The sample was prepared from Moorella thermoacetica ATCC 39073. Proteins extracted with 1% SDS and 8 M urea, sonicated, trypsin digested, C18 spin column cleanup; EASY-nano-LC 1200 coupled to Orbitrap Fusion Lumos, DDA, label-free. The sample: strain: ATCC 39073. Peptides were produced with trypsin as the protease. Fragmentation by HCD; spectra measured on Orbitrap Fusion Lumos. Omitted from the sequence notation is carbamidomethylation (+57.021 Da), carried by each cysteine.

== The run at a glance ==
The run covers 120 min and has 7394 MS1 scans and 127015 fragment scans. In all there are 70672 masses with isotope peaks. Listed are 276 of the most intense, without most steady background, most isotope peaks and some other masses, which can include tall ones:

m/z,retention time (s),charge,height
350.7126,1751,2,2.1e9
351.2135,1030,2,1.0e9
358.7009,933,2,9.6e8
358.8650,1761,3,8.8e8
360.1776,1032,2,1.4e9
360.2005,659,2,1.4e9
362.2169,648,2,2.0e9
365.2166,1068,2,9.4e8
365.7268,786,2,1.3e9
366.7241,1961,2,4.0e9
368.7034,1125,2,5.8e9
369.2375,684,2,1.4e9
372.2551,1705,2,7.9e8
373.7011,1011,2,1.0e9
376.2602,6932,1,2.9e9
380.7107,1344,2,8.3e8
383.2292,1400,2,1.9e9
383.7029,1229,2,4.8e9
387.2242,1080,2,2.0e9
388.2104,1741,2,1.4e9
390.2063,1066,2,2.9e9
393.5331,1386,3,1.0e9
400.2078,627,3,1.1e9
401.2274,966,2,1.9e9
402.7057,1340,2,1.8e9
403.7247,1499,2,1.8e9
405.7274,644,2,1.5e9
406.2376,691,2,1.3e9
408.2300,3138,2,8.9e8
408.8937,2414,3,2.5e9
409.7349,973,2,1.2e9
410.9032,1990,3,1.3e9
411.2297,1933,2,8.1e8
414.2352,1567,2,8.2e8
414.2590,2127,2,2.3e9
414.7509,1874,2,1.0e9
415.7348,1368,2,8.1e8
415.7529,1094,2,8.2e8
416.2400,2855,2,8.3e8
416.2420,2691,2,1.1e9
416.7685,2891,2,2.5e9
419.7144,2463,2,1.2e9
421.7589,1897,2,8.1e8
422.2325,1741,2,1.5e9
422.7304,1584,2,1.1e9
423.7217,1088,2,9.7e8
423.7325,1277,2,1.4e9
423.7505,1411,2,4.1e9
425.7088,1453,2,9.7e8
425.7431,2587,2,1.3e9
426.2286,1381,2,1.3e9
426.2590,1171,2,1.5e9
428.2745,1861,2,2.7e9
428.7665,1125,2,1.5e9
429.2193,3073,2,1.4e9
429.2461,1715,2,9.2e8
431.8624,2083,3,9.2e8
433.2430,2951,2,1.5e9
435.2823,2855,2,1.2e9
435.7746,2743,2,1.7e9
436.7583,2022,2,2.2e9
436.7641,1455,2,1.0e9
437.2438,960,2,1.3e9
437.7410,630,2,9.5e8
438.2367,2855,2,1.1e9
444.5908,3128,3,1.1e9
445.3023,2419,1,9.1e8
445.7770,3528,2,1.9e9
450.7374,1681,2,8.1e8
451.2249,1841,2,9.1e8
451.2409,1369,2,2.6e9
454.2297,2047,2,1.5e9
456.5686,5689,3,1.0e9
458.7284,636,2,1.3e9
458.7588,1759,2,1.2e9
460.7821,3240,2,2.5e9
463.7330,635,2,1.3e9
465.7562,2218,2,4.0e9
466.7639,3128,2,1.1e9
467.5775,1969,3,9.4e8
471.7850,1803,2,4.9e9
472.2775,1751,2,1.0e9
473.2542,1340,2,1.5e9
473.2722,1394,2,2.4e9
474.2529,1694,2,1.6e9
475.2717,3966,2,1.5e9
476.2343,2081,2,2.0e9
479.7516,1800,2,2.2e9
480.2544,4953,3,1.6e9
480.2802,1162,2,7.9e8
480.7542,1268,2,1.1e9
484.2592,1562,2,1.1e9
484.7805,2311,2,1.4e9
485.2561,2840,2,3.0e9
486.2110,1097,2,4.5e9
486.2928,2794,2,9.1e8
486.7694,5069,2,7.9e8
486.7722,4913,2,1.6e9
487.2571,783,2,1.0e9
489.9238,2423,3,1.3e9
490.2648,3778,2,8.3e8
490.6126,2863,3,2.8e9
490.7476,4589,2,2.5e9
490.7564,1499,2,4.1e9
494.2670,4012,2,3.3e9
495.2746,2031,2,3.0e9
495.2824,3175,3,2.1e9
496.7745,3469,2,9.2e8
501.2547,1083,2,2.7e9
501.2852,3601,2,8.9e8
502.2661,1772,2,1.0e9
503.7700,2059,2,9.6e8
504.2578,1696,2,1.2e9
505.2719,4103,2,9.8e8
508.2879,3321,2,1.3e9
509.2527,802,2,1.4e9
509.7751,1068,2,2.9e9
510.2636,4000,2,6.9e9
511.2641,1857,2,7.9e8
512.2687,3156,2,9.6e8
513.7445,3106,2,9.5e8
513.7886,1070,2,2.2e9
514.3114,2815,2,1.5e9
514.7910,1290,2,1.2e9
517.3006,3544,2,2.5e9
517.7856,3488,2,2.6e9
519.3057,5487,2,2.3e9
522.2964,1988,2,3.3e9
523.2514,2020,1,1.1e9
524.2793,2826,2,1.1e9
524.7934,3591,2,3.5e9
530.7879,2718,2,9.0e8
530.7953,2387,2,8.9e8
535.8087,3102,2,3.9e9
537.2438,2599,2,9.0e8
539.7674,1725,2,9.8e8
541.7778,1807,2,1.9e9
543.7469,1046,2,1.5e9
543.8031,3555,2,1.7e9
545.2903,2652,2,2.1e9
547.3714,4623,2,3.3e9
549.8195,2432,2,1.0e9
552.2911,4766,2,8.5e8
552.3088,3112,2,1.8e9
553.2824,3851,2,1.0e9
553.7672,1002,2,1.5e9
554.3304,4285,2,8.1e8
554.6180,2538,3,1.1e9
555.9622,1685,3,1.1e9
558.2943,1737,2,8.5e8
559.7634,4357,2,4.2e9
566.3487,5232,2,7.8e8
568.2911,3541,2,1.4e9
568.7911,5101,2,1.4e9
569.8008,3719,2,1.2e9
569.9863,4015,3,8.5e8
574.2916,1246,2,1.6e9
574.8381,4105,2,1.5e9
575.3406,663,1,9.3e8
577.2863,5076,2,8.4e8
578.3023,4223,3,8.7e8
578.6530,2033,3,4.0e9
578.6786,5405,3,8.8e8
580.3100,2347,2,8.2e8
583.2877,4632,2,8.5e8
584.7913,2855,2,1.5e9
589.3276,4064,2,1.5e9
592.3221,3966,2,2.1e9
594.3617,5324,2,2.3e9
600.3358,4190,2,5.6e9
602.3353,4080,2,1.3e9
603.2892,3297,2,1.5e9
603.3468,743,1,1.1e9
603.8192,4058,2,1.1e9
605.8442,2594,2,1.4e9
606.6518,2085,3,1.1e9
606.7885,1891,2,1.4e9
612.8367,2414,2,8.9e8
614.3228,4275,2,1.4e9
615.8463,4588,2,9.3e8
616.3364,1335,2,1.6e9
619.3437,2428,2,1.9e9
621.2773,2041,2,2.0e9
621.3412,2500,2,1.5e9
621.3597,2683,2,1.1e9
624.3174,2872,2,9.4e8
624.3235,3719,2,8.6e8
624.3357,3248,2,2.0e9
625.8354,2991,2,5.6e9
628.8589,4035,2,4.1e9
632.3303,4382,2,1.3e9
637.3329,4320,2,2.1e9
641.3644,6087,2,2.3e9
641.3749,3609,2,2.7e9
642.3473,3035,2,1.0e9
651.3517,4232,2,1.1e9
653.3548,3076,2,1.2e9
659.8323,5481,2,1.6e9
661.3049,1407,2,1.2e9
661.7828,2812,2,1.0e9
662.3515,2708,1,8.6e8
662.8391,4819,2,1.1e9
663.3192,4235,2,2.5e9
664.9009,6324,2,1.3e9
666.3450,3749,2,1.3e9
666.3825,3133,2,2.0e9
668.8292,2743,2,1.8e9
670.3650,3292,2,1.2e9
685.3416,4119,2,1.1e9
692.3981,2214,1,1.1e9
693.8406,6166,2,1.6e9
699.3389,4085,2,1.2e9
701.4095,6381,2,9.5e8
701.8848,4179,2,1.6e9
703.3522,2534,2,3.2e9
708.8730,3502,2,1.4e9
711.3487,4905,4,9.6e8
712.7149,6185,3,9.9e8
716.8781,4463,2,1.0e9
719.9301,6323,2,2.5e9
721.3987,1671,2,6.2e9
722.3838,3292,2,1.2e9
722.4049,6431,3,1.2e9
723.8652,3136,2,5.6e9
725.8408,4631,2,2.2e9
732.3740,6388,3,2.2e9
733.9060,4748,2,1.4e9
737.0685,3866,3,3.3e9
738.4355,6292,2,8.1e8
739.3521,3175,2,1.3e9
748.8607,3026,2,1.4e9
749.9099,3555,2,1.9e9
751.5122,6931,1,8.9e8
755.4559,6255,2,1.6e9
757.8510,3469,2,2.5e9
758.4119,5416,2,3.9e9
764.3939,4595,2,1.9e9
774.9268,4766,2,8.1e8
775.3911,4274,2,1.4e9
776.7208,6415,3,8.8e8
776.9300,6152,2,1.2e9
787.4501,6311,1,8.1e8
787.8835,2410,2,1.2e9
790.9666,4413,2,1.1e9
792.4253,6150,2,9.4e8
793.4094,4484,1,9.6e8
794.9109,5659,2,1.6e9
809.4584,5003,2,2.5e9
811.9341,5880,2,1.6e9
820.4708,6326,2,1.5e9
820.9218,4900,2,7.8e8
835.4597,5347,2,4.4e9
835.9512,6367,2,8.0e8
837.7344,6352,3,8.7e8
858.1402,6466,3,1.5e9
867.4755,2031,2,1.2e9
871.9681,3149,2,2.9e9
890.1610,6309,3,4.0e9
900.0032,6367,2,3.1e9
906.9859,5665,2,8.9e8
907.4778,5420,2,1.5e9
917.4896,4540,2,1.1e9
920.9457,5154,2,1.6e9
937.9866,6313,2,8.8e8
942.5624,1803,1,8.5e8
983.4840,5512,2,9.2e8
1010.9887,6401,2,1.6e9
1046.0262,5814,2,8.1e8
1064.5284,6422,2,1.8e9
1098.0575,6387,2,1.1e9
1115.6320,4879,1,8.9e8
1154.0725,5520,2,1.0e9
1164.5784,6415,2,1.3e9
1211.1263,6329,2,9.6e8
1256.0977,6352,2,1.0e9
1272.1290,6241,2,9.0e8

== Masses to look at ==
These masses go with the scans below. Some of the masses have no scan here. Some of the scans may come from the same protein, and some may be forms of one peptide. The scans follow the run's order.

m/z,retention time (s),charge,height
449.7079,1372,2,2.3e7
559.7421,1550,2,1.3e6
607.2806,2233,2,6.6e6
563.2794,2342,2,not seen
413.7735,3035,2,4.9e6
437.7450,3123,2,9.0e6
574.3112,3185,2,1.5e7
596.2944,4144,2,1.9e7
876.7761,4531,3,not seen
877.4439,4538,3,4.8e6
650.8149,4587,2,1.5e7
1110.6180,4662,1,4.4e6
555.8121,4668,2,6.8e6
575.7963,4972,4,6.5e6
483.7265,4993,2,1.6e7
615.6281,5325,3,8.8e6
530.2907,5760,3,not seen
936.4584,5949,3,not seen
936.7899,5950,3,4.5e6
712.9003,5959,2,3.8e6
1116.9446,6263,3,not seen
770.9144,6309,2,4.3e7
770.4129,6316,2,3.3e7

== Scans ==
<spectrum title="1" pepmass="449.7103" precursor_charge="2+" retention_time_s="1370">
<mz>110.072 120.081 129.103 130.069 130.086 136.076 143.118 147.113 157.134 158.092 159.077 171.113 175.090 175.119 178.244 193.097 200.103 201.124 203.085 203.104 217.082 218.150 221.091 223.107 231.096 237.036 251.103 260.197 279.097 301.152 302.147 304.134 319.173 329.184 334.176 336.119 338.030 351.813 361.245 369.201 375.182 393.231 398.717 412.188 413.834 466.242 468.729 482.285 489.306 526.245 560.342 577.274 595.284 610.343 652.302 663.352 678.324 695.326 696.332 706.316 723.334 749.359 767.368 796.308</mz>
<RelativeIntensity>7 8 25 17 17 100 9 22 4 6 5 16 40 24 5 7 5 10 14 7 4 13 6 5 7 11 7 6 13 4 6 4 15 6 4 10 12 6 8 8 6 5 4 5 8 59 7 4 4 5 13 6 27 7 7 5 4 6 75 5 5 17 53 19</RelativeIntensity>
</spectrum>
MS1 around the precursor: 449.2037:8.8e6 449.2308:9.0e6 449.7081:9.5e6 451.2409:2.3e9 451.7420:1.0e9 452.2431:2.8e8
Peak annotations: 175.119: y(1), 319.173: y(3), 466.242: y(4), 595.284: y(5), 696.332: y(6), 767.368: y(7), 203.085: b(2), 304.134: b(3), 158.092: y(1)-NH3, 302.147: y(3)-NH3, 577.274: y(5)-H2O, 678.324: y(6)-H2O, 749.359: y(7)-H2O, 375.182: y(7)-H2O^2+, 175.090: a(2), 203.104: int(TE-CO), 231.096: int(TE), 120.081: F immonium
Best candidate: MATEFGSR (99%)
Source protein: Purine nucleoside phosphorylase (Moth_0856, Q2RK66)

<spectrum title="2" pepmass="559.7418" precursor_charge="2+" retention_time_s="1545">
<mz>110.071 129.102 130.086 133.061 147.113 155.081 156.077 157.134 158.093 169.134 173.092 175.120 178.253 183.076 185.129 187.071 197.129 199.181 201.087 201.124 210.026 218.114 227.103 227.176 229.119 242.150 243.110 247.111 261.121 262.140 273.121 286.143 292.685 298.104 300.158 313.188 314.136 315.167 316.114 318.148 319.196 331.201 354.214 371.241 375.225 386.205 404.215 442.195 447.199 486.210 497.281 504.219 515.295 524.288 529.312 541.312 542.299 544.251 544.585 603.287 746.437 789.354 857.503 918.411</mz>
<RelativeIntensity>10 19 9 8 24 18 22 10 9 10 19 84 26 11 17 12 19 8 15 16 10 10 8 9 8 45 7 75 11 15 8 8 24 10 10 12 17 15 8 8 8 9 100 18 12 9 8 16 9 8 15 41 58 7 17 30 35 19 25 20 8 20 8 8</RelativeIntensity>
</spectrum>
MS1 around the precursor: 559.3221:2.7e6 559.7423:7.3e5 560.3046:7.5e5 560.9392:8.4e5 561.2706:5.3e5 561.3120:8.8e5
Peak annotations: 156.077: y(1), 447.199: y(4), 504.219: y(5), 603.287: y(6), 789.354: y(8), 201.087: b(2), 486.210: y(5)-H2O, 183.076: b(2)-H2O, 173.092: a(2), 110.071: H immonium
Best candidate: EAEGEVGSGFH (99%)
Source protein: Amidohydrolase (Moth_1957, Q2RH34)

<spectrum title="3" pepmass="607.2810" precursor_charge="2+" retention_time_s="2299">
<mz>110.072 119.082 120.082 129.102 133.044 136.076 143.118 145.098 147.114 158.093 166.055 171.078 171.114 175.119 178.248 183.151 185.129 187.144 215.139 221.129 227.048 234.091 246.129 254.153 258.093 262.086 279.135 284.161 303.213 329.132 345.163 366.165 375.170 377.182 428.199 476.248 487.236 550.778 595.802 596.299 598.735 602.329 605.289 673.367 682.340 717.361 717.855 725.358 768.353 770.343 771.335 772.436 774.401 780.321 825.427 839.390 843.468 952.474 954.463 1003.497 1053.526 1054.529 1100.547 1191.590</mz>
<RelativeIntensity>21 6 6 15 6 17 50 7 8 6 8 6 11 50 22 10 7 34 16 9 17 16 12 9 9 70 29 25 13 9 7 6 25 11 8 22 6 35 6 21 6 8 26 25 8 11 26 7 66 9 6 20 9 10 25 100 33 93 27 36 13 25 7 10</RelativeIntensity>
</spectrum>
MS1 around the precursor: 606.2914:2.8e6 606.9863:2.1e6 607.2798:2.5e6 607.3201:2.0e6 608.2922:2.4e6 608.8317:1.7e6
Peak annotations: 175.119: y(1), 377.182: y(3), 476.248: y(4), 605.289: y(5), 768.353: y(6), 839.390: y(7), 952.474: y(8), 262.086: b(2), 375.170: b(3), 158.093: y(1)-NH3, 428.199: b(4)-H2O, 234.091: a(2), 133.044: C(cam) immonium, 136.076: Y immonium
Best candidate: TCLAYEVSDR (99%)
Source protein: Amidohydrolase (Moth_1957, Q2RH34)
Probably co-isolated: LPCAVAQEVAR, 2+, precursor 607.32. Ions: 602.329: y(5), 673.367: y(6), 772.436: y(7), 843.468: y(8), 1003.497: y(9), 1100.547: y(10)

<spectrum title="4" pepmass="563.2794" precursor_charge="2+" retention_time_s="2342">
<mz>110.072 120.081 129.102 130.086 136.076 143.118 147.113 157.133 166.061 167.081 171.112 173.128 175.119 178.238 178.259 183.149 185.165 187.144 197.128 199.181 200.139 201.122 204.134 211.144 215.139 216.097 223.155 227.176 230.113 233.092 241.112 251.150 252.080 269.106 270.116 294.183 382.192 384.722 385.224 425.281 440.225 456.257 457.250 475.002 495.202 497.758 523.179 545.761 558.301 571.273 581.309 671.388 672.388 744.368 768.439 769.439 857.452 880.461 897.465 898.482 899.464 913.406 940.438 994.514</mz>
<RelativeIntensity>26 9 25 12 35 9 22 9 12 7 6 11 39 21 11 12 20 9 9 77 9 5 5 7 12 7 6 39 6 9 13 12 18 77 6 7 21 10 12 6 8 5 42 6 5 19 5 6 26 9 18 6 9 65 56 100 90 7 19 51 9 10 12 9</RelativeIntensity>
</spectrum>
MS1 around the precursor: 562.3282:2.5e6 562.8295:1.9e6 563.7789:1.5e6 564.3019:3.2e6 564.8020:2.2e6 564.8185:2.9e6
Peak annotations: 175.119: y(1), 581.309: y(5), 744.368: y(6), 857.452: y(7), 994.514: y(8), 497.758: y(8)^2+, 269.106: b(2), 382.192: b(3), 241.112: a(2), 110.072: H immonium, 120.081: F immonium, 136.076: Y immonium
Best candidate: MHLYSTFAR (99%)
Source protein: Amidohydrolase (Moth_1957, Q2RH34)

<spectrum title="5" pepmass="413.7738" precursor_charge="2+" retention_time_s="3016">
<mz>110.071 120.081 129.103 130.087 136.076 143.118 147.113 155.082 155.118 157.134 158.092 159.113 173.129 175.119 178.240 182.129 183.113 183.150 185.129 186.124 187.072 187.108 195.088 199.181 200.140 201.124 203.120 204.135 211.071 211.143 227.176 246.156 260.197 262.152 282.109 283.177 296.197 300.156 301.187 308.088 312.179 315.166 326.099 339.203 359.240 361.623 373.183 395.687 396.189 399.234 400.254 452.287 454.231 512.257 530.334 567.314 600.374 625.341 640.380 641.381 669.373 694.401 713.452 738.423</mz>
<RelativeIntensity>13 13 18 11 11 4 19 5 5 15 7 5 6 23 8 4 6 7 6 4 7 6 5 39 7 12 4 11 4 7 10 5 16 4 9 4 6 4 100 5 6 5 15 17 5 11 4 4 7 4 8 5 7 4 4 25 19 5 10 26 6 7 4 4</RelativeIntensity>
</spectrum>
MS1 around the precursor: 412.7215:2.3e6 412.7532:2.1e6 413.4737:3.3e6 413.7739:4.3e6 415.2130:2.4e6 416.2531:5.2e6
Peak annotations: 147.113: y(1), 204.135: y(2), 301.187: y(3), 400.254: y(4), 600.374: y(6), 713.452: y(7), 227.176: b(2), 129.103: y(1)-H2O, 130.087: y(1)-NH3, 186.124: y(2)-H2O, 187.108: y(2)-NH3, 283.177: y(3)-H2O, 296.197: b(3)-H2O, 199.181: a(2)
Best candidate: LLSLVPGK (99%)
Source protein: Amidohydrolase (Moth_1957, Q2RH34)

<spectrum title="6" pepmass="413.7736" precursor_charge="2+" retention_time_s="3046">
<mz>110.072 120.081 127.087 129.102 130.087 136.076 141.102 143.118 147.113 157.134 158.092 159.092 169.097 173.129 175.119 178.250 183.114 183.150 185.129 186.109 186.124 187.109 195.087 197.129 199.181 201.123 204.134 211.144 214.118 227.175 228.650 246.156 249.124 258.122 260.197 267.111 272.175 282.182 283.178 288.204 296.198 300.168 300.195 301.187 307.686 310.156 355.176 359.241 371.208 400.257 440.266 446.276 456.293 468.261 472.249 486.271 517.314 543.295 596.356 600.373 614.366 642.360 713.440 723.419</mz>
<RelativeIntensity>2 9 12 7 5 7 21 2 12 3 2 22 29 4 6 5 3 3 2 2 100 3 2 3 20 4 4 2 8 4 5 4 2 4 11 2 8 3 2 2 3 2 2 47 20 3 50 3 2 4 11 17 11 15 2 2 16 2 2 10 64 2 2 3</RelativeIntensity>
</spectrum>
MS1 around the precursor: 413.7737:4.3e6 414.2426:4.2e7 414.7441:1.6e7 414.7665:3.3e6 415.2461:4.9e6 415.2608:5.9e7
The same precursor as scan 5 and at about the same time. Shared peaks include scan 5's b(2), y(1), y(2), y(3), y(4) and y(6).
Peak annotations: 147.113: y(1), 204.134: y(2), 301.187: y(3), 400.257: y(4), 600.373: y(6), 227.175: b(2), 129.102: y(1)-H2O, 130.087: y(1)-NH3, 186.124: y(2)-H2O, 187.109: y(2)-NH3, 283.178: y(3)-H2O, 296.198: b(3)-H2O, 199.181: a(2)
Best candidate: LLSLVPGK (99%)
Source protein: Amidohydrolase (Moth_1957, Q2RH34)

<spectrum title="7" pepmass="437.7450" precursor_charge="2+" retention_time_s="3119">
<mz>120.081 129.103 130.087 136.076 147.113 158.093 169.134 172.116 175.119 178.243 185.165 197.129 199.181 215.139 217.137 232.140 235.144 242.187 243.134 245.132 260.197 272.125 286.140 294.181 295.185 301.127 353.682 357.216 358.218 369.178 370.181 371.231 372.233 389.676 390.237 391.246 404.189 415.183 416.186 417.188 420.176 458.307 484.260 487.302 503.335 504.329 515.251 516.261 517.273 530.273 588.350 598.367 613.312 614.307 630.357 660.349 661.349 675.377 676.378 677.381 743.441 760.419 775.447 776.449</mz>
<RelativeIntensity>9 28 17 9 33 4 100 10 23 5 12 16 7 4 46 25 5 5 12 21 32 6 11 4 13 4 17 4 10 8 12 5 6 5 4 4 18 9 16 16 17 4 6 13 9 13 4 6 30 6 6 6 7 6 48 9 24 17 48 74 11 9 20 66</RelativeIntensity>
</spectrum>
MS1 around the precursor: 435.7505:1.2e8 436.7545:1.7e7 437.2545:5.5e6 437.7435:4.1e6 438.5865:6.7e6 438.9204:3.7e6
Peak annotations: 175.119: y(1), 232.140: y(2), 404.189: y(4), 517.273: y(5), 630.357: y(6), 743.441: y(7), 245.132: b(2), 358.218: b(3), 158.093: y(1)-NH3, 217.137: a(2), 286.140: int(IGN(deam))
Best candidate: MLLIGN(deam)GR (98%)
Source protein: Amidohydrolase (Moth_1957, Q2RH34)

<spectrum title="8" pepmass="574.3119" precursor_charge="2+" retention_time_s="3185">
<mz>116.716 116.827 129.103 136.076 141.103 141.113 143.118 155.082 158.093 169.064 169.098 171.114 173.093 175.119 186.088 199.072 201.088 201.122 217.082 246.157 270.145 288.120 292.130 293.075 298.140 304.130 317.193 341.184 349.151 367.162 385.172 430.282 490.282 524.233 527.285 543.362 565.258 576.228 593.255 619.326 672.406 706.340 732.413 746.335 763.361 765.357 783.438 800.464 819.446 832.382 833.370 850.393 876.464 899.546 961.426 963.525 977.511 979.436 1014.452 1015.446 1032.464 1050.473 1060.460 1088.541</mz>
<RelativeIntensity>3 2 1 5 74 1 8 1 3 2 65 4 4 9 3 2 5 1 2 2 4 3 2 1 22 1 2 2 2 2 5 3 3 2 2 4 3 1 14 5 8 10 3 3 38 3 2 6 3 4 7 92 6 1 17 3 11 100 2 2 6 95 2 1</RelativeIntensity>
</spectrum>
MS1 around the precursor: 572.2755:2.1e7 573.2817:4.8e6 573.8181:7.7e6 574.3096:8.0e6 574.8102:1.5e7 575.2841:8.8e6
Peak annotations: 175.119: y(1), 246.157: y(2), 490.282: y(4), 619.326: y(5), 732.413: y(6), 819.446: y(7), 876.464: y(8), 977.511: y(9), 171.114: b(2), 158.093: y(1)-NH3, 143.118: a(2)
Best candidate: AVTGSLEMIAR (90%)
Source protein: Amidohydrolase (Moth_1957, Q2RH34)

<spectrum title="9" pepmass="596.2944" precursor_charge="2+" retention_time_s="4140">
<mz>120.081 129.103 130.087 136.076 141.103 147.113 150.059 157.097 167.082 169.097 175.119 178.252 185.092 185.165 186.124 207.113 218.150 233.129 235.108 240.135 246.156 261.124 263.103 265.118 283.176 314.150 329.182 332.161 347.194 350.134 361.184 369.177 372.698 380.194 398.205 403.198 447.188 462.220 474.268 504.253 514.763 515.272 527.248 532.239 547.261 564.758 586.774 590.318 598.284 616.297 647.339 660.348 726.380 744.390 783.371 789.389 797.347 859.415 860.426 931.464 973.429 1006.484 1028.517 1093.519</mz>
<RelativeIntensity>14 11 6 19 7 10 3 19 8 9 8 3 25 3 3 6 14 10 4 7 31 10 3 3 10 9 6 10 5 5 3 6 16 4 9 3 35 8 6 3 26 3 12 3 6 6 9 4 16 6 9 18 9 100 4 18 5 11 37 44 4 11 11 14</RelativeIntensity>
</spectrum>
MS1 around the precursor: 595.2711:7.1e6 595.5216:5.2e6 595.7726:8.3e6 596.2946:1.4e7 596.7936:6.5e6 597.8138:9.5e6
Peak annotations: 175.119: y(1), 246.156: y(2), 361.184: y(3), 474.268: y(4), 660.348: y(5), 789.389: y(6), 860.426: y(7), 931.464: y(8), 1028.517: y(9), 514.763: y(9)^2+, 261.124: b(2), 332.161: b(3), 403.198: b(4), 532.239: b(5), 314.150: b(3)-H2O, 233.129: a(2), 240.135: int(PAA), 369.177: int(PAAE), 136.076: Y immonium
Best candidate: YPAAEWLDAR (99%)
Source protein: Amidohydrolase (Moth_1957, Q2RH34)

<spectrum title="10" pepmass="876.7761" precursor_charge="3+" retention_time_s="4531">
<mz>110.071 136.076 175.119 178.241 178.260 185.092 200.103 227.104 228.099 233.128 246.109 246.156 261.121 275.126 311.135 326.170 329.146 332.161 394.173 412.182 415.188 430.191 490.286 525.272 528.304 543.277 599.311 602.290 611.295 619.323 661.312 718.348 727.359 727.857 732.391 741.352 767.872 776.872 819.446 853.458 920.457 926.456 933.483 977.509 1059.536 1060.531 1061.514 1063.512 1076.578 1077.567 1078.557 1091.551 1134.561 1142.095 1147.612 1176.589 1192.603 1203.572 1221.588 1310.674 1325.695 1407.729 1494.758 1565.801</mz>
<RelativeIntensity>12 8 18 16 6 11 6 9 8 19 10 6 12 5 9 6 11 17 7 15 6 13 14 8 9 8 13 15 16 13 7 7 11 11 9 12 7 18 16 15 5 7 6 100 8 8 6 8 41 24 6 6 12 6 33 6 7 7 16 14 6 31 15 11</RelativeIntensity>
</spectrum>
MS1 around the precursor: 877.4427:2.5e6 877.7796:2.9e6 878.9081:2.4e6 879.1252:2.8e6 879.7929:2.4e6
Compared with scan 8, the neutral mass is about 1480.70 Da heavier. The peaks in common include scan 8's y(1), y(2), y(4), y(5), y(7) and y(9).
Peak annotations: 175.119: y(1), 246.156: y(2), 490.286: y(4), 619.323: y(5), 819.446: y(7), 977.509: y(9), 1076.578: y(10), 1147.612: y(11), 1310.674: y(12), 1407.729: y(13), 1494.758: y(14), 1565.801: y(15), 920.457: y(17)^2+, 246.109: b(3), 926.456: b(9), 1063.512: b(10), 1134.561: b(11), 1221.588: b(12), 611.295: b(12)^2+, 741.352: b(14)^2+, 776.872: b(15)^2+, 602.290: y(5)-NH3, 1059.536: y(10)-NH3, 228.099: b(3)-H2O, 329.146: b(4)-H2O, 430.191: b(5)-H2O, 543.277: b(6)-H2O, 1203.572: b(12)-H2O, 767.872: b(15)-H2O^2+, 185.092: int(SP), 233.128: int(PY-CO), 261.121: int(PY), 275.126: int(HH), 332.161: int(PYA), 110.071: H immonium, 136.076: Y immonium, 1060.531: y(10)-NH3 isotope
Best candidate: SGTTTILDHHASPYAVTGSLEMIAR (99%)
Source protein: Amidohydrolase (Moth_1957, Q2RH34)

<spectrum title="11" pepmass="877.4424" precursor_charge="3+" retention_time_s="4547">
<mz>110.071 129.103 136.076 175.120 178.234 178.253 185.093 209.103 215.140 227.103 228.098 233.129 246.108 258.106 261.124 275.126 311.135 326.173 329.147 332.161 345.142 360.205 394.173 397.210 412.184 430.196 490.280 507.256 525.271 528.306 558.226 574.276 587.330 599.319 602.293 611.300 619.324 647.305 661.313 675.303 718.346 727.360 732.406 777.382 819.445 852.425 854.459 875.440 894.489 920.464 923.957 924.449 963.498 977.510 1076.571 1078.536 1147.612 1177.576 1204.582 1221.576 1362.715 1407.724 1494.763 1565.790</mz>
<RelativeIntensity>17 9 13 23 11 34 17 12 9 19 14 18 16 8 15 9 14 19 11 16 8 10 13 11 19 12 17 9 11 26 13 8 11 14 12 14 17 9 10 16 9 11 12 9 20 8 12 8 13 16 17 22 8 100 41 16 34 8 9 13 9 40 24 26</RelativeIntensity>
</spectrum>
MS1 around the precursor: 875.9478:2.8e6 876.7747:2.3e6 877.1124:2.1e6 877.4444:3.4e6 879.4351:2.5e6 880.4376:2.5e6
Peak annotations: 175.120: y(1), 490.280: y(4), 619.324: y(5), 732.406: y(6), 819.445: y(7), 977.510: y(9), 1076.571: y(10), 1147.612: y(11), 1407.724: y(13), 1494.763: y(14), 1565.790: y(15), 920.464: y(17)^2+, 246.108: b(3), 1221.576: b(12), 611.300: b(12)^2+, 602.293: y(5)-NH3, 228.098: b(3)-H2O, 329.147: b(4)-H2O, 430.196: b(5)-H2O, 185.093: int(SP), 209.103: int(HA), 215.140: int(TI), 233.129: int(PY-CO), 261.124: int(PY), 275.126: int(HH), 332.161: int(PYA), 110.071: H immonium, 136.076: Y immonium
Best candidate: SGTTTILDHHASPYAVTGSLEMIAR as its M+2 isotope (99%)
Source protein: Amidohydrolase (Moth_1957, Q2RH34)

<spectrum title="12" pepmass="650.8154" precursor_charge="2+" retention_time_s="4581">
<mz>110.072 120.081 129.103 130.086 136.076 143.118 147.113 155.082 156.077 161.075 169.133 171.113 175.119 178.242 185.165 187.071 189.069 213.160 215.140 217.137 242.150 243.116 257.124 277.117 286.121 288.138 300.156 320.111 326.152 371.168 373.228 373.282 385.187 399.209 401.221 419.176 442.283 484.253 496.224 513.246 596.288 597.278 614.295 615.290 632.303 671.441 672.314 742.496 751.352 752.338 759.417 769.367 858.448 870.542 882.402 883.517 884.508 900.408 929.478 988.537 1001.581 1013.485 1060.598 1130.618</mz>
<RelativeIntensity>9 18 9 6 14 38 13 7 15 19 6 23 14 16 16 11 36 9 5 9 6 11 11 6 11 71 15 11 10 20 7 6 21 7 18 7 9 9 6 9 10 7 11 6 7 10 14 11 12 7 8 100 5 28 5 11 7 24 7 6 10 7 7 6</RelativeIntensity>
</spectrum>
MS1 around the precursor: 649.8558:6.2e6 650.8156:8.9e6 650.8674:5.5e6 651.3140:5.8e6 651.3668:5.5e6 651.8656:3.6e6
Peak annotations: 156.077: y(1), 257.124: y(2), 371.168: y(3), 484.253: y(4), 615.290: y(5), 672.314: y(6), 769.367: y(7), 385.187: y(7)^2+, 900.408: y(8), 1013.485: y(9), 189.069: b(2), 288.138: b(3), 401.221: b(4), 597.278: y(5)-H2O, 751.352: y(7)-H2O, 752.338: y(7)-NH3, 882.402: y(8)-H2O, 161.075: a(2), 373.228: a(4), 155.082: int(PG), 185.165: int(VI-CO), 213.160: int(VI), 286.121: int(MPG), 399.209: int(IMPG), 513.246: int(PGMIN), 614.295: int(PGMINT), 110.072: H immonium
Best candidate: GMVIMPGMINTH (99%)
Source protein: Amidohydrolase (Moth_1957, Q2RH34)

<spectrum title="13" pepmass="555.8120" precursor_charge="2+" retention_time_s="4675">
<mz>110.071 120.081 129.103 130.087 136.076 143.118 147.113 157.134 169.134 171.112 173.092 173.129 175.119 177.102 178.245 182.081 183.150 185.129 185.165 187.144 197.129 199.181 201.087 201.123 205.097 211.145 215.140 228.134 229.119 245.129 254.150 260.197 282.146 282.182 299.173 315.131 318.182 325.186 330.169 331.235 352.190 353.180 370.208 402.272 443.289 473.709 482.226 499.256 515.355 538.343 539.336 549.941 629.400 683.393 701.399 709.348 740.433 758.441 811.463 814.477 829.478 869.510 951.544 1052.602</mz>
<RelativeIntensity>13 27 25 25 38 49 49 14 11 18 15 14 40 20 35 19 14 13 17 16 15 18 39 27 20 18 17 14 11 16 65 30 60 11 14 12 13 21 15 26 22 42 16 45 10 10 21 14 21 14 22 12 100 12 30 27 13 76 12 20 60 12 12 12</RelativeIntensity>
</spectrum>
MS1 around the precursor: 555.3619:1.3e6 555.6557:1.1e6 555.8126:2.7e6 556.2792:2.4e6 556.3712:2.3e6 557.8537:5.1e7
Peak annotations: 147.113: y(1), 260.197: y(2), 331.235: y(3), 402.272: y(4), 515.355: y(5), 629.400: y(6), 758.441: y(7), 829.478: y(8), 282.146: b(3), 353.180: b(4), 482.226: b(5), 709.348: b(7), 129.103: y(1)-H2O, 130.087: y(1)-NH3, 740.433: y(7)-H2O, 811.463: y(8)-H2O, 254.150: a(3), 325.186: a(4), 157.134: int(IA-CO), 173.092: int(AE-CO), 185.129: int(IA), 201.087: int(AE), 228.134: int(NI), 315.131: int(AEN), 370.208: int(NIAA)
Best candidate: (pyro)-QGIAENIAAIK (99%)
Source protein: Amidohydrolase (Moth_1957, Q2RH34)
Probably co-isolated: GLQSIITHLGTTAVPR, 3+, precursor 555.32. Ions: 171.112: b(2), 175.119: y(1), 299.173: b(3), 701.399: y(7), 814.477: y(8), 951.544: y(9)

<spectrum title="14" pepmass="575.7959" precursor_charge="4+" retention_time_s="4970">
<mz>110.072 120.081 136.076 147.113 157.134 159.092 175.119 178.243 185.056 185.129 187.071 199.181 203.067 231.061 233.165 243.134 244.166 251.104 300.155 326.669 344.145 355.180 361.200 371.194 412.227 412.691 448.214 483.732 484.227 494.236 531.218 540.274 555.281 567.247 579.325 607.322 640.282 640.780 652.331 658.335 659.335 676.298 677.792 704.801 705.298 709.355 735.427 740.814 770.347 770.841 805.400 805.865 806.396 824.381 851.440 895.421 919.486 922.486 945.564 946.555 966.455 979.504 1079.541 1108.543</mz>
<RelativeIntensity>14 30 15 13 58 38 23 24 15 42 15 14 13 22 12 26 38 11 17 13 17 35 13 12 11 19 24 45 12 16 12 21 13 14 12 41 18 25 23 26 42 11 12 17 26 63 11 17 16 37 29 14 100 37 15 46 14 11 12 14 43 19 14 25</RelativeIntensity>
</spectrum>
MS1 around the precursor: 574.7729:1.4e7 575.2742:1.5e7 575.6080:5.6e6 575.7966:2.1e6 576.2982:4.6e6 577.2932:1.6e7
Peak annotations: 175.119: y(1), 361.200: y(2), 555.281: y(4), 652.331: y(5), 326.669: y(5)^2+, 709.355: y(6), 355.180: y(6)^2+, 824.381: y(7), 412.691: y(7)^2+, 895.421: y(8), 448.214: y(8)^2+, 966.455: y(9), 483.732: y(9)^2+, 1079.541: y(10), 540.274: y(10)^2+, 494.236: b(4), 607.322: b(5), 851.440: b(7), 922.486: b(8), 979.504: b(9), 1108.543: b(10), 579.325: a(5), 157.134: int(LA-CO), 185.129: int(LA), 187.071: int(GE), 243.134: int(EL), 300.155: int(GEL), 371.194: int(AGEL), 110.072: H immonium, 120.081: F immonium, 159.092: W immonium
Best candidate: VQEHLPFAGELLAADGPGHWR (99%)
Source protein: Purine nucleoside phosphorylase (Moth_0856, Q2RK66)

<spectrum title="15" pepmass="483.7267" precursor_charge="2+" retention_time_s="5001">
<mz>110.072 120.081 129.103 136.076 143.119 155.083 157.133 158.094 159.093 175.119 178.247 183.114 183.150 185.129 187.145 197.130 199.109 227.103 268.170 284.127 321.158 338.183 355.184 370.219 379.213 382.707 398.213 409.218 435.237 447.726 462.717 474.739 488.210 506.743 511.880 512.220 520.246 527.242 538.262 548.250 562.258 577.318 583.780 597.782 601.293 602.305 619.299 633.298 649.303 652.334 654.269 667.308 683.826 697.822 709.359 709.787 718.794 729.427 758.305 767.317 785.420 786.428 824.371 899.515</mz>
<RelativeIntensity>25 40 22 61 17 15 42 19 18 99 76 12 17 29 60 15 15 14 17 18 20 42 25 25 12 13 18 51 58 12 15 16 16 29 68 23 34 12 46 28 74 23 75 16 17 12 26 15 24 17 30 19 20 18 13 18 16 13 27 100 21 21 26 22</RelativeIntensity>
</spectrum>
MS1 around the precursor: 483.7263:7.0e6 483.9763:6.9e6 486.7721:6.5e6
Against scan 14, the neutral mass is about 1333.72 Da lighter. Shared peaks include scan 14's y(1), y(5), y(6), y(6)^2+ and y(7).
Peak annotations: 175.119: y(1), 652.334: y(5), 709.359: y(6), 355.184: y(6)^2+, 824.371: y(7), 158.094: y(1)-NH3, 538.262: y(4)-NH3, 110.072: H immonium, 159.093: W immonium
Best candidate: AADGPGHWR (90%)
Source protein: Purine nucleoside phosphorylase (Moth_0856, Q2RK66)

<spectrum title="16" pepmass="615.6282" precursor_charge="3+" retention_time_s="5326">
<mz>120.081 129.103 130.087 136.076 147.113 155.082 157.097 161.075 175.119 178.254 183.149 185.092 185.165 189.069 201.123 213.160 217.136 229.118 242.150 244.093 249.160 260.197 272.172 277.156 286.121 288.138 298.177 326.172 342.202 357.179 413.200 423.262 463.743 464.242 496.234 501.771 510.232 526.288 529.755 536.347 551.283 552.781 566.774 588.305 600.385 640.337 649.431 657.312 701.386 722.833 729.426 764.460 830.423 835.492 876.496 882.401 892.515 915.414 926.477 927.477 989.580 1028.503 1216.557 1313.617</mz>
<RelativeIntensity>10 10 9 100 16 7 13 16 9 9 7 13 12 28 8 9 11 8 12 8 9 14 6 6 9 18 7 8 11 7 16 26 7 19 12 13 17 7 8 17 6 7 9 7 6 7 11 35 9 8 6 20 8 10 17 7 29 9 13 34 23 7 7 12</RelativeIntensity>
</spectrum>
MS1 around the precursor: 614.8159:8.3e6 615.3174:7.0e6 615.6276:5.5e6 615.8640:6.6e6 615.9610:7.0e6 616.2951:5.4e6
Compared with scan 12, the neutral mass is about 544.25 Da heavier. The peaks in common include scan 12's b(2) and b(3). Moved by the same mass, divided by the ion's charge: that scan's y(3) to 915.414 (y(7) here), y(4) to 1028.503 (y(8) here), y(6) to 1216.557 (y(10) here), y(7) to 1313.617 (y(11) here), y(7)^2+ to 657.312 (y(11)^2+ here).
Peak annotations: 915.414: y(7), 1028.503: y(8), 1216.557: y(10), 1313.617: y(11), 657.312: y(11)^2+, 722.833: y(12)^2+, 189.069: b(2), 288.138: b(3), 277.156: y(2)-H2O, 161.075: a(2), 286.121: int(MPG), 136.076: Y immonium
Best candidate: GMVIMPGMINTHMHLY (90%)
Source protein: Amidohydrolase (Moth_1957, Q2RH34)

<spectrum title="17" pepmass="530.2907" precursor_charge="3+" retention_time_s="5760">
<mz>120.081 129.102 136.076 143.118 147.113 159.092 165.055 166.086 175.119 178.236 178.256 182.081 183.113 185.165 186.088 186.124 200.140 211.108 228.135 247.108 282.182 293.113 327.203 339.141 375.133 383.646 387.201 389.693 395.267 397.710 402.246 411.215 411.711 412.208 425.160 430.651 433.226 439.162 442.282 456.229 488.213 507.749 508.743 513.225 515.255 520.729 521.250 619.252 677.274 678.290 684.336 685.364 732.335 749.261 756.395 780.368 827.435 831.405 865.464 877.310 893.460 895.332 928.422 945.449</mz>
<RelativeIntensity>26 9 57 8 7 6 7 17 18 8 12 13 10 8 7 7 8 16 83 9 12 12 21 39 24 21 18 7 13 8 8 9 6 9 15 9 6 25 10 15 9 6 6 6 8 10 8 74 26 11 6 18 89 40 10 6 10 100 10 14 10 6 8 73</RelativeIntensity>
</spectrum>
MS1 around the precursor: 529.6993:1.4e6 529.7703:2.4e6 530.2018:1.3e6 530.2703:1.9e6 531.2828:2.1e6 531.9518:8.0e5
Peak annotations: 175.119: y(1), 387.201: y(3), 515.255: y(4), 685.364: y(6), 756.395: y(7), 827.435: y(8), 186.088: b(2), 136.076: Y immonium
Best candidate: ANYLSLVAAGLQPDR as its M+1 isotope (80%)
Source protein: Purine nucleoside phosphorylase (Moth_0856, Q2RK66), if the peptide is right

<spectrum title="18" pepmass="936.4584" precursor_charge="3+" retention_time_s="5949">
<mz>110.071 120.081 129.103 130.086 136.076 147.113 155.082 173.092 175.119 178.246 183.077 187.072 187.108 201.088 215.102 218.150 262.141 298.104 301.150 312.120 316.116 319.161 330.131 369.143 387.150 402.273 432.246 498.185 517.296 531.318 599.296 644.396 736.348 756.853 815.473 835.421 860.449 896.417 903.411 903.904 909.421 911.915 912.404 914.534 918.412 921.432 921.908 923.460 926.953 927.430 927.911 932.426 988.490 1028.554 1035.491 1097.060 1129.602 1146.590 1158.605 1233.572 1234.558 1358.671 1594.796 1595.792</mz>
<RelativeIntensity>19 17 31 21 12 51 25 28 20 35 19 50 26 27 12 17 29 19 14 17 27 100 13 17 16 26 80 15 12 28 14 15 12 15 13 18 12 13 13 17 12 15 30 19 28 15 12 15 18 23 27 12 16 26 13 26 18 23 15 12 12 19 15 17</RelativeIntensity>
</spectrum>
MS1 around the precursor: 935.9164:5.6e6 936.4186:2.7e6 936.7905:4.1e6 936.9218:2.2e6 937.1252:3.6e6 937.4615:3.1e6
Peak annotations: 147.113: y(1), 218.150: y(2), 402.273: y(4), 517.296: y(5), 860.449: y(8), 988.490: y(9), 1158.605: y(11), 1358.671: y(13), 1594.796: y(15), 1097.060: y(21)^2+, 1146.590: y(22)^2+, 201.088: b(2), 330.131: b(3), 387.150: b(4), 129.103: y(1)-H2O, 130.086: y(1)-NH3, 183.077: b(2)-H2O, 312.120: b(3)-H2O, 369.143: b(4)-H2O, 498.185: b(5)-H2O, 173.092: a(2), 298.104: int(EGE-H2O), 301.150: int(VGSG), 316.116: int(EGE), 110.071: H immonium, 120.081: F immonium, 1595.792: y(15) isotope
Best candidate: EAEGEVGSGFHIHVAEGIQDVEDALAK (99%)
Source protein: Amidohydrolase (Moth_1957, Q2RH34)

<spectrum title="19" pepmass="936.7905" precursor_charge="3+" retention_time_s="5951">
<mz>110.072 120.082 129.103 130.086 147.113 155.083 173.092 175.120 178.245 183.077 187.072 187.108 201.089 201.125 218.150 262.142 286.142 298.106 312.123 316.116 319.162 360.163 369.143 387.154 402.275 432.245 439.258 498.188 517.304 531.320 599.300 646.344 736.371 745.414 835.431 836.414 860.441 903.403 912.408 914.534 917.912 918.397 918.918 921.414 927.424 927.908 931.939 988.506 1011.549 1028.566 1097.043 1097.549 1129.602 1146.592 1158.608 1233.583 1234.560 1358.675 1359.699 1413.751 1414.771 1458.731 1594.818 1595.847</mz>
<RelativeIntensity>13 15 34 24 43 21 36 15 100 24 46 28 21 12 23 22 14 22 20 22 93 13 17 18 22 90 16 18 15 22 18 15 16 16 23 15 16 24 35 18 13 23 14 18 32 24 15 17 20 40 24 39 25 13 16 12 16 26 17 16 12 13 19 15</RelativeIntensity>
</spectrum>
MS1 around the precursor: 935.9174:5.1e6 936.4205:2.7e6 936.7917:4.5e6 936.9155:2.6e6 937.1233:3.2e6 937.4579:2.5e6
Peak annotations: 147.113: y(1), 218.150: y(2), 402.275: y(4), 517.304: y(5), 646.344: y(6), 745.414: y(7), 860.441: y(8), 988.506: y(9), 1158.608: y(11), 1358.675: y(13), 1594.818: y(15), 1146.592: y(22)^2+, 201.089: b(2), 387.154: b(4), 129.103: y(1)-H2O, 130.086: y(1)-NH3, 201.125: y(2)-NH3, 183.077: b(2)-H2O, 312.123: b(3)-H2O, 369.143: b(4)-H2O, 498.188: b(5)-H2O, 173.092: a(2), 286.142: int(GEV), 298.106: int(EGE-H2O), 316.116: int(EGE), 110.072: H immonium, 120.082: F immonium
Best candidate: EAEGEVGSGFHIHVAEGIQDVEDALAK as its M+1 isotope (99%)
Source protein: Amidohydrolase (Moth_1957, Q2RH34)

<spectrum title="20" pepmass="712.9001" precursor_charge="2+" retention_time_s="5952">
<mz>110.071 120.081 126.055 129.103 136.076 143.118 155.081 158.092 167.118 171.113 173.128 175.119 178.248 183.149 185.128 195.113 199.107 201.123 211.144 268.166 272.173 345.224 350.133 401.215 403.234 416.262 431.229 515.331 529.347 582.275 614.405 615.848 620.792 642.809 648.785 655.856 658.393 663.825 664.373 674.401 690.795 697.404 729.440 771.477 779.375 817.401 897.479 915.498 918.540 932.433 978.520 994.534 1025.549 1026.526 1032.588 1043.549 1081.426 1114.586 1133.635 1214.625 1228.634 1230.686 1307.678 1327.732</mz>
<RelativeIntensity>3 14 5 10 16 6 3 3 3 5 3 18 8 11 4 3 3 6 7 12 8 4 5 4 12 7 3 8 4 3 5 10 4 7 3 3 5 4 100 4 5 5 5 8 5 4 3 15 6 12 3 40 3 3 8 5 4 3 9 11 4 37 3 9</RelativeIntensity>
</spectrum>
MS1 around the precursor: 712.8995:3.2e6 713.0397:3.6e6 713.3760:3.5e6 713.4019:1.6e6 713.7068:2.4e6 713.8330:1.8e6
Peak annotations: 175.119: y(1), 416.262: y(3), 529.347: y(4), 658.393: y(5), 771.477: y(6), 918.540: y(7), 1032.588: y(8), 1133.635: y(9), 1230.686: y(10), 615.848: y(10)^2+, 1327.732: y(11), 664.373: y(11)^2+, 195.113: b(2), 158.092: y(1)-NH3, 655.856: y(11)-NH3^2+, 167.118: a(2), 171.113: int(PT-CO), 199.107: int(PT), 120.081: F immonium
Best candidate: PPPTNFLEILQR (99%)
Source protein: Amidohydrolase (Moth_1957, Q2RH34)

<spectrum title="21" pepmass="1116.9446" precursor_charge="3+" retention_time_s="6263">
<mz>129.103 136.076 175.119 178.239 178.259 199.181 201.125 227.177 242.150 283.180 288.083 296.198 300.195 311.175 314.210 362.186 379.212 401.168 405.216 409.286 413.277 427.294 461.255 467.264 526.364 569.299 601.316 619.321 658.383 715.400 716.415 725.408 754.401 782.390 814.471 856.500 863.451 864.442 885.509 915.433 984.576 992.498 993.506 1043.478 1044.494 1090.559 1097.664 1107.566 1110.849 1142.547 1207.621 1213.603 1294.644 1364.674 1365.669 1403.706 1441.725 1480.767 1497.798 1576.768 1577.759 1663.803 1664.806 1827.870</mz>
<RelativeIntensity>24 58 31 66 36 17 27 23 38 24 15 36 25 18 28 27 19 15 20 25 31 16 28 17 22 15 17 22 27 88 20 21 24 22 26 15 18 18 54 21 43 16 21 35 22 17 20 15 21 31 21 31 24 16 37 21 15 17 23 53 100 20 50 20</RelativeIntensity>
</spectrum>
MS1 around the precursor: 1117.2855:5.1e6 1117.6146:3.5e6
Peak annotations: 658.383: y(6), 715.400: y(7), 814.471: y(8), 885.509: y(9), 984.576: y(10), 1097.664: y(11), 227.177: b(2), 314.210: b(3), 427.294: b(4), 526.364: b(5), 1497.798: b(14), 129.103: y(1)-H2O, 296.198: b(3)-H2O, 409.286: b(4)-H2O, 1480.767: b(14)-NH3, 199.181: a(2), 242.150: int(AVA), 283.180: int(PGK), 288.083: int(DGD), 300.195: int(SLV), 401.168: int(IDGD), 413.277: int(LSLV), 136.076: Y immonium
Best candidate: LLSLVPGKPYQEDGAVAIDGDLIVAVGPTAELK (90%)
Source protein: Amidohydrolase (Moth_1957, Q2RH34)

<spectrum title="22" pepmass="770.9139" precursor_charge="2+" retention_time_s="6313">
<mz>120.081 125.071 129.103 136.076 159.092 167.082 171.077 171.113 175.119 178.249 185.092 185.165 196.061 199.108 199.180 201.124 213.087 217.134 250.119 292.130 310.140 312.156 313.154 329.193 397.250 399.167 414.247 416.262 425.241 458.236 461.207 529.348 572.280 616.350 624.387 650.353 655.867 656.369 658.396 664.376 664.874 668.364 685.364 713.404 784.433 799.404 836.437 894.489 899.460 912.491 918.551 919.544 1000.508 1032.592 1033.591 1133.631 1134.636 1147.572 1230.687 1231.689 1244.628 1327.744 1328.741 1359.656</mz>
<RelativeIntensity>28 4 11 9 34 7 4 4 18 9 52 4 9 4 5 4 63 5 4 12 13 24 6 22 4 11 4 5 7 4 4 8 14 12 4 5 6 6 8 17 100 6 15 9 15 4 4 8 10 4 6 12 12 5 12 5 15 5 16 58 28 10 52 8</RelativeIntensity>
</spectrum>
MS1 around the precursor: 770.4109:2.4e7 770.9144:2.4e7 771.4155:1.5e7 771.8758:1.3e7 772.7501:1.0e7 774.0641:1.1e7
Peak annotations: 175.119: y(1), 416.262: y(3), 529.348: y(4), 658.396: y(5), 918.551: y(7), 1032.592: y(8), 1133.631: y(9), 1230.687: y(10), 1327.744: y(11), 664.376: y(11)^2+, 213.087: b(2), 310.140: b(3), 655.867: y(11)-NH3^2+, 292.130: b(3)-H2O, 185.092: a(2), 313.154: int(PTN), 120.081: F immonium, 656.369: y(11)-NH3^2+ isotope, 664.874: y(11)^2+ isotope, 1033.591: y(8) isotope, 1134.636: y(9) isotope, 1231.689: y(10) isotope, 1328.741: y(11) isotope
Best candidate: DPPPTNFLEILQR as its M+1 isotope (99%)
Source protein: Amidohydrolase (Moth_1957, Q2RH34)

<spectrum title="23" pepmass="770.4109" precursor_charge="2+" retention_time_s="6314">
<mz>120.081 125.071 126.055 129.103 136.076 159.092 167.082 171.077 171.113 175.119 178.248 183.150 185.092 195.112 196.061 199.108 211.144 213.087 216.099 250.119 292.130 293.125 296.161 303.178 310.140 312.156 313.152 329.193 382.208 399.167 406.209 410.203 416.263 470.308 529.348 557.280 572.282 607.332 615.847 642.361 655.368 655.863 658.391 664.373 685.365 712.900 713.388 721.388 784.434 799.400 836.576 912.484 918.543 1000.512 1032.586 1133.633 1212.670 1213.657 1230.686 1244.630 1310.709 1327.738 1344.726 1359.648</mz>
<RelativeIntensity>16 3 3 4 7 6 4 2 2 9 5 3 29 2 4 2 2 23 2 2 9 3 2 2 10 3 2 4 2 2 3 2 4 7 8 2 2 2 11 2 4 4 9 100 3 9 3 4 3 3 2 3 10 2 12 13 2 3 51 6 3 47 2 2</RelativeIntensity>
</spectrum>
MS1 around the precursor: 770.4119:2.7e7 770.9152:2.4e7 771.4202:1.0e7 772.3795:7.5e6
Compared with scan 20, the neutral mass is about 115.02 Da heavier. Recurring here: scan 20's y(5), y(7), y(8), y(9), y(10), y(10)^2+, y(11) and y(11)^2+. Moved by the same mass: scan 20's b(2) to 310.140 (b(3) here).
Peak annotations: 175.119: y(1), 303.178: y(2), 416.263: y(3), 529.348: y(4), 658.391: y(5), 918.543: y(7), 1032.586: y(8), 1133.633: y(9), 1230.686: y(10), 615.847: y(10)^2+, 1327.738: y(11), 664.373: y(11)^2+, 712.900: y(12)^2+, 213.087: b(2), 310.140: b(3), 1212.670: y(10)-H2O, 1213.657: y(10)-NH3, 607.332: y(10)-NH3^2+, 1310.709: y(11)-NH3, 655.368: y(11)-H2O^2+, 655.863: y(11)-NH3^2+, 292.130: b(3)-H2O, 185.092: a(2), 171.113: int(PT-CO), 195.112: int(PP), 199.108: int(PT), 216.099: int(TN), 296.161: int(PPT), 313.152: int(PTN), 410.203: int(PPTN), 120.081: F immonium
Best candidate: DPPPTNFLEILQR (99%)
Source protein: Amidohydrolase (Moth_1957, Q2RH34)

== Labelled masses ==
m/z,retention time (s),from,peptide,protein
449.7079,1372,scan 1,MATEFGSR,Purine nucleoside phosphorylase (Q2RK66)
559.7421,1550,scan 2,EAEGEVGSGFH,Amidohydrolase (Q2RH34)
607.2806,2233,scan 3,TCLAYEVSDR,Amidohydrolase (Q2RH34)
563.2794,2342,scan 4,MHLYSTFAR,Amidohydrolase (Q2RH34)
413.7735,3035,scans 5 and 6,LLSLVPGK,Amidohydrolase (Q2RH34)
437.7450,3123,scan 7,MLLIGN(deam)GR,Amidohydrolase (Q2RH34)
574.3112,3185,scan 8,AVTGSLEMIAR,Amidohydrolase (Q2RH34)
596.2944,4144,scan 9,YPAAEWLDAR,Amidohydrolase (Q2RH34)
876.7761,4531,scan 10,SGTTTILDHHASPYAVTGSLEMIAR,Amidohydrolase (Q2RH34)
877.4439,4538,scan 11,SGTTTILDHHASPYAVTGSLEMIAR as its M+2 isotope,Amidohydrolase (Q2RH34)
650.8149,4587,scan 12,GMVIMPGMINTH,Amidohydrolase (Q2RH34)
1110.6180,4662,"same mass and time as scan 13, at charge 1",(pyro)-QGIAENIAAIK,Amidohydrolase (Q2RH34)
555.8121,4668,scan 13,(pyro)-QGIAENIAAIK,Amidohydrolase (Q2RH34)
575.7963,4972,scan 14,VQEHLPFAGELLAADGPGHWR,Purine nucleoside phosphorylase (Q2RK66)
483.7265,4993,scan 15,AADGPGHWR,Purine nucleoside phosphorylase (Q2RK66)
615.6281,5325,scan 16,GMVIMPGMINTHMHLY,Amidohydrolase (Q2RH34)
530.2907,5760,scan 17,ANYLSLVAAGLQPDR as its M+1 isotope (uncertain),"Purine nucleoside phosphorylase (Q2RK66), if the peptide is right"
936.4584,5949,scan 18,EAEGEVGSGFHIHVAEGIQDVEDALAK,Amidohydrolase (Q2RH34)
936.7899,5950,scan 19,EAEGEVGSGFHIHVAEGIQDVEDALAK as its M+1 isotope,Amidohydrolase (Q2RH34)
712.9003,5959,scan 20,PPPTNFLEILQR,Amidohydrolase (Q2RH34)
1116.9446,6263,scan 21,LLSLVPGKPYQEDGAVAIDGDLIVAVGPTAELK,Amidohydrolase (Q2RH34)
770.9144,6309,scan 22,DPPPTNFLEILQR as its M+1 isotope,Amidohydrolase (Q2RH34)
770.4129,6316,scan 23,DPPPTNFLEILQR,Amidohydrolase (Q2RH34)

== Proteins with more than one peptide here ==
- Scans 1, 14 and 15: 3 peptides of Purine nucleoside phosphorylase (Moth_0856, Q2RK66). These scans cover residues 163-170 and 197-217 of its 275 residues. Scan 17 may belong here too.
- Scans 2, 3, 4, 5, 6, 7, 8, 9, 10, 11, 12, 13, 16, 18, 19, 20, 21, 22 and 23: 15 peptides of Amidohydrolase (Moth_1957, Q2RH34). These scans cover residues 1-41, 44-74, 80-92, 120-144, 153-162, 170-180 and 211-237 of its 441 residues.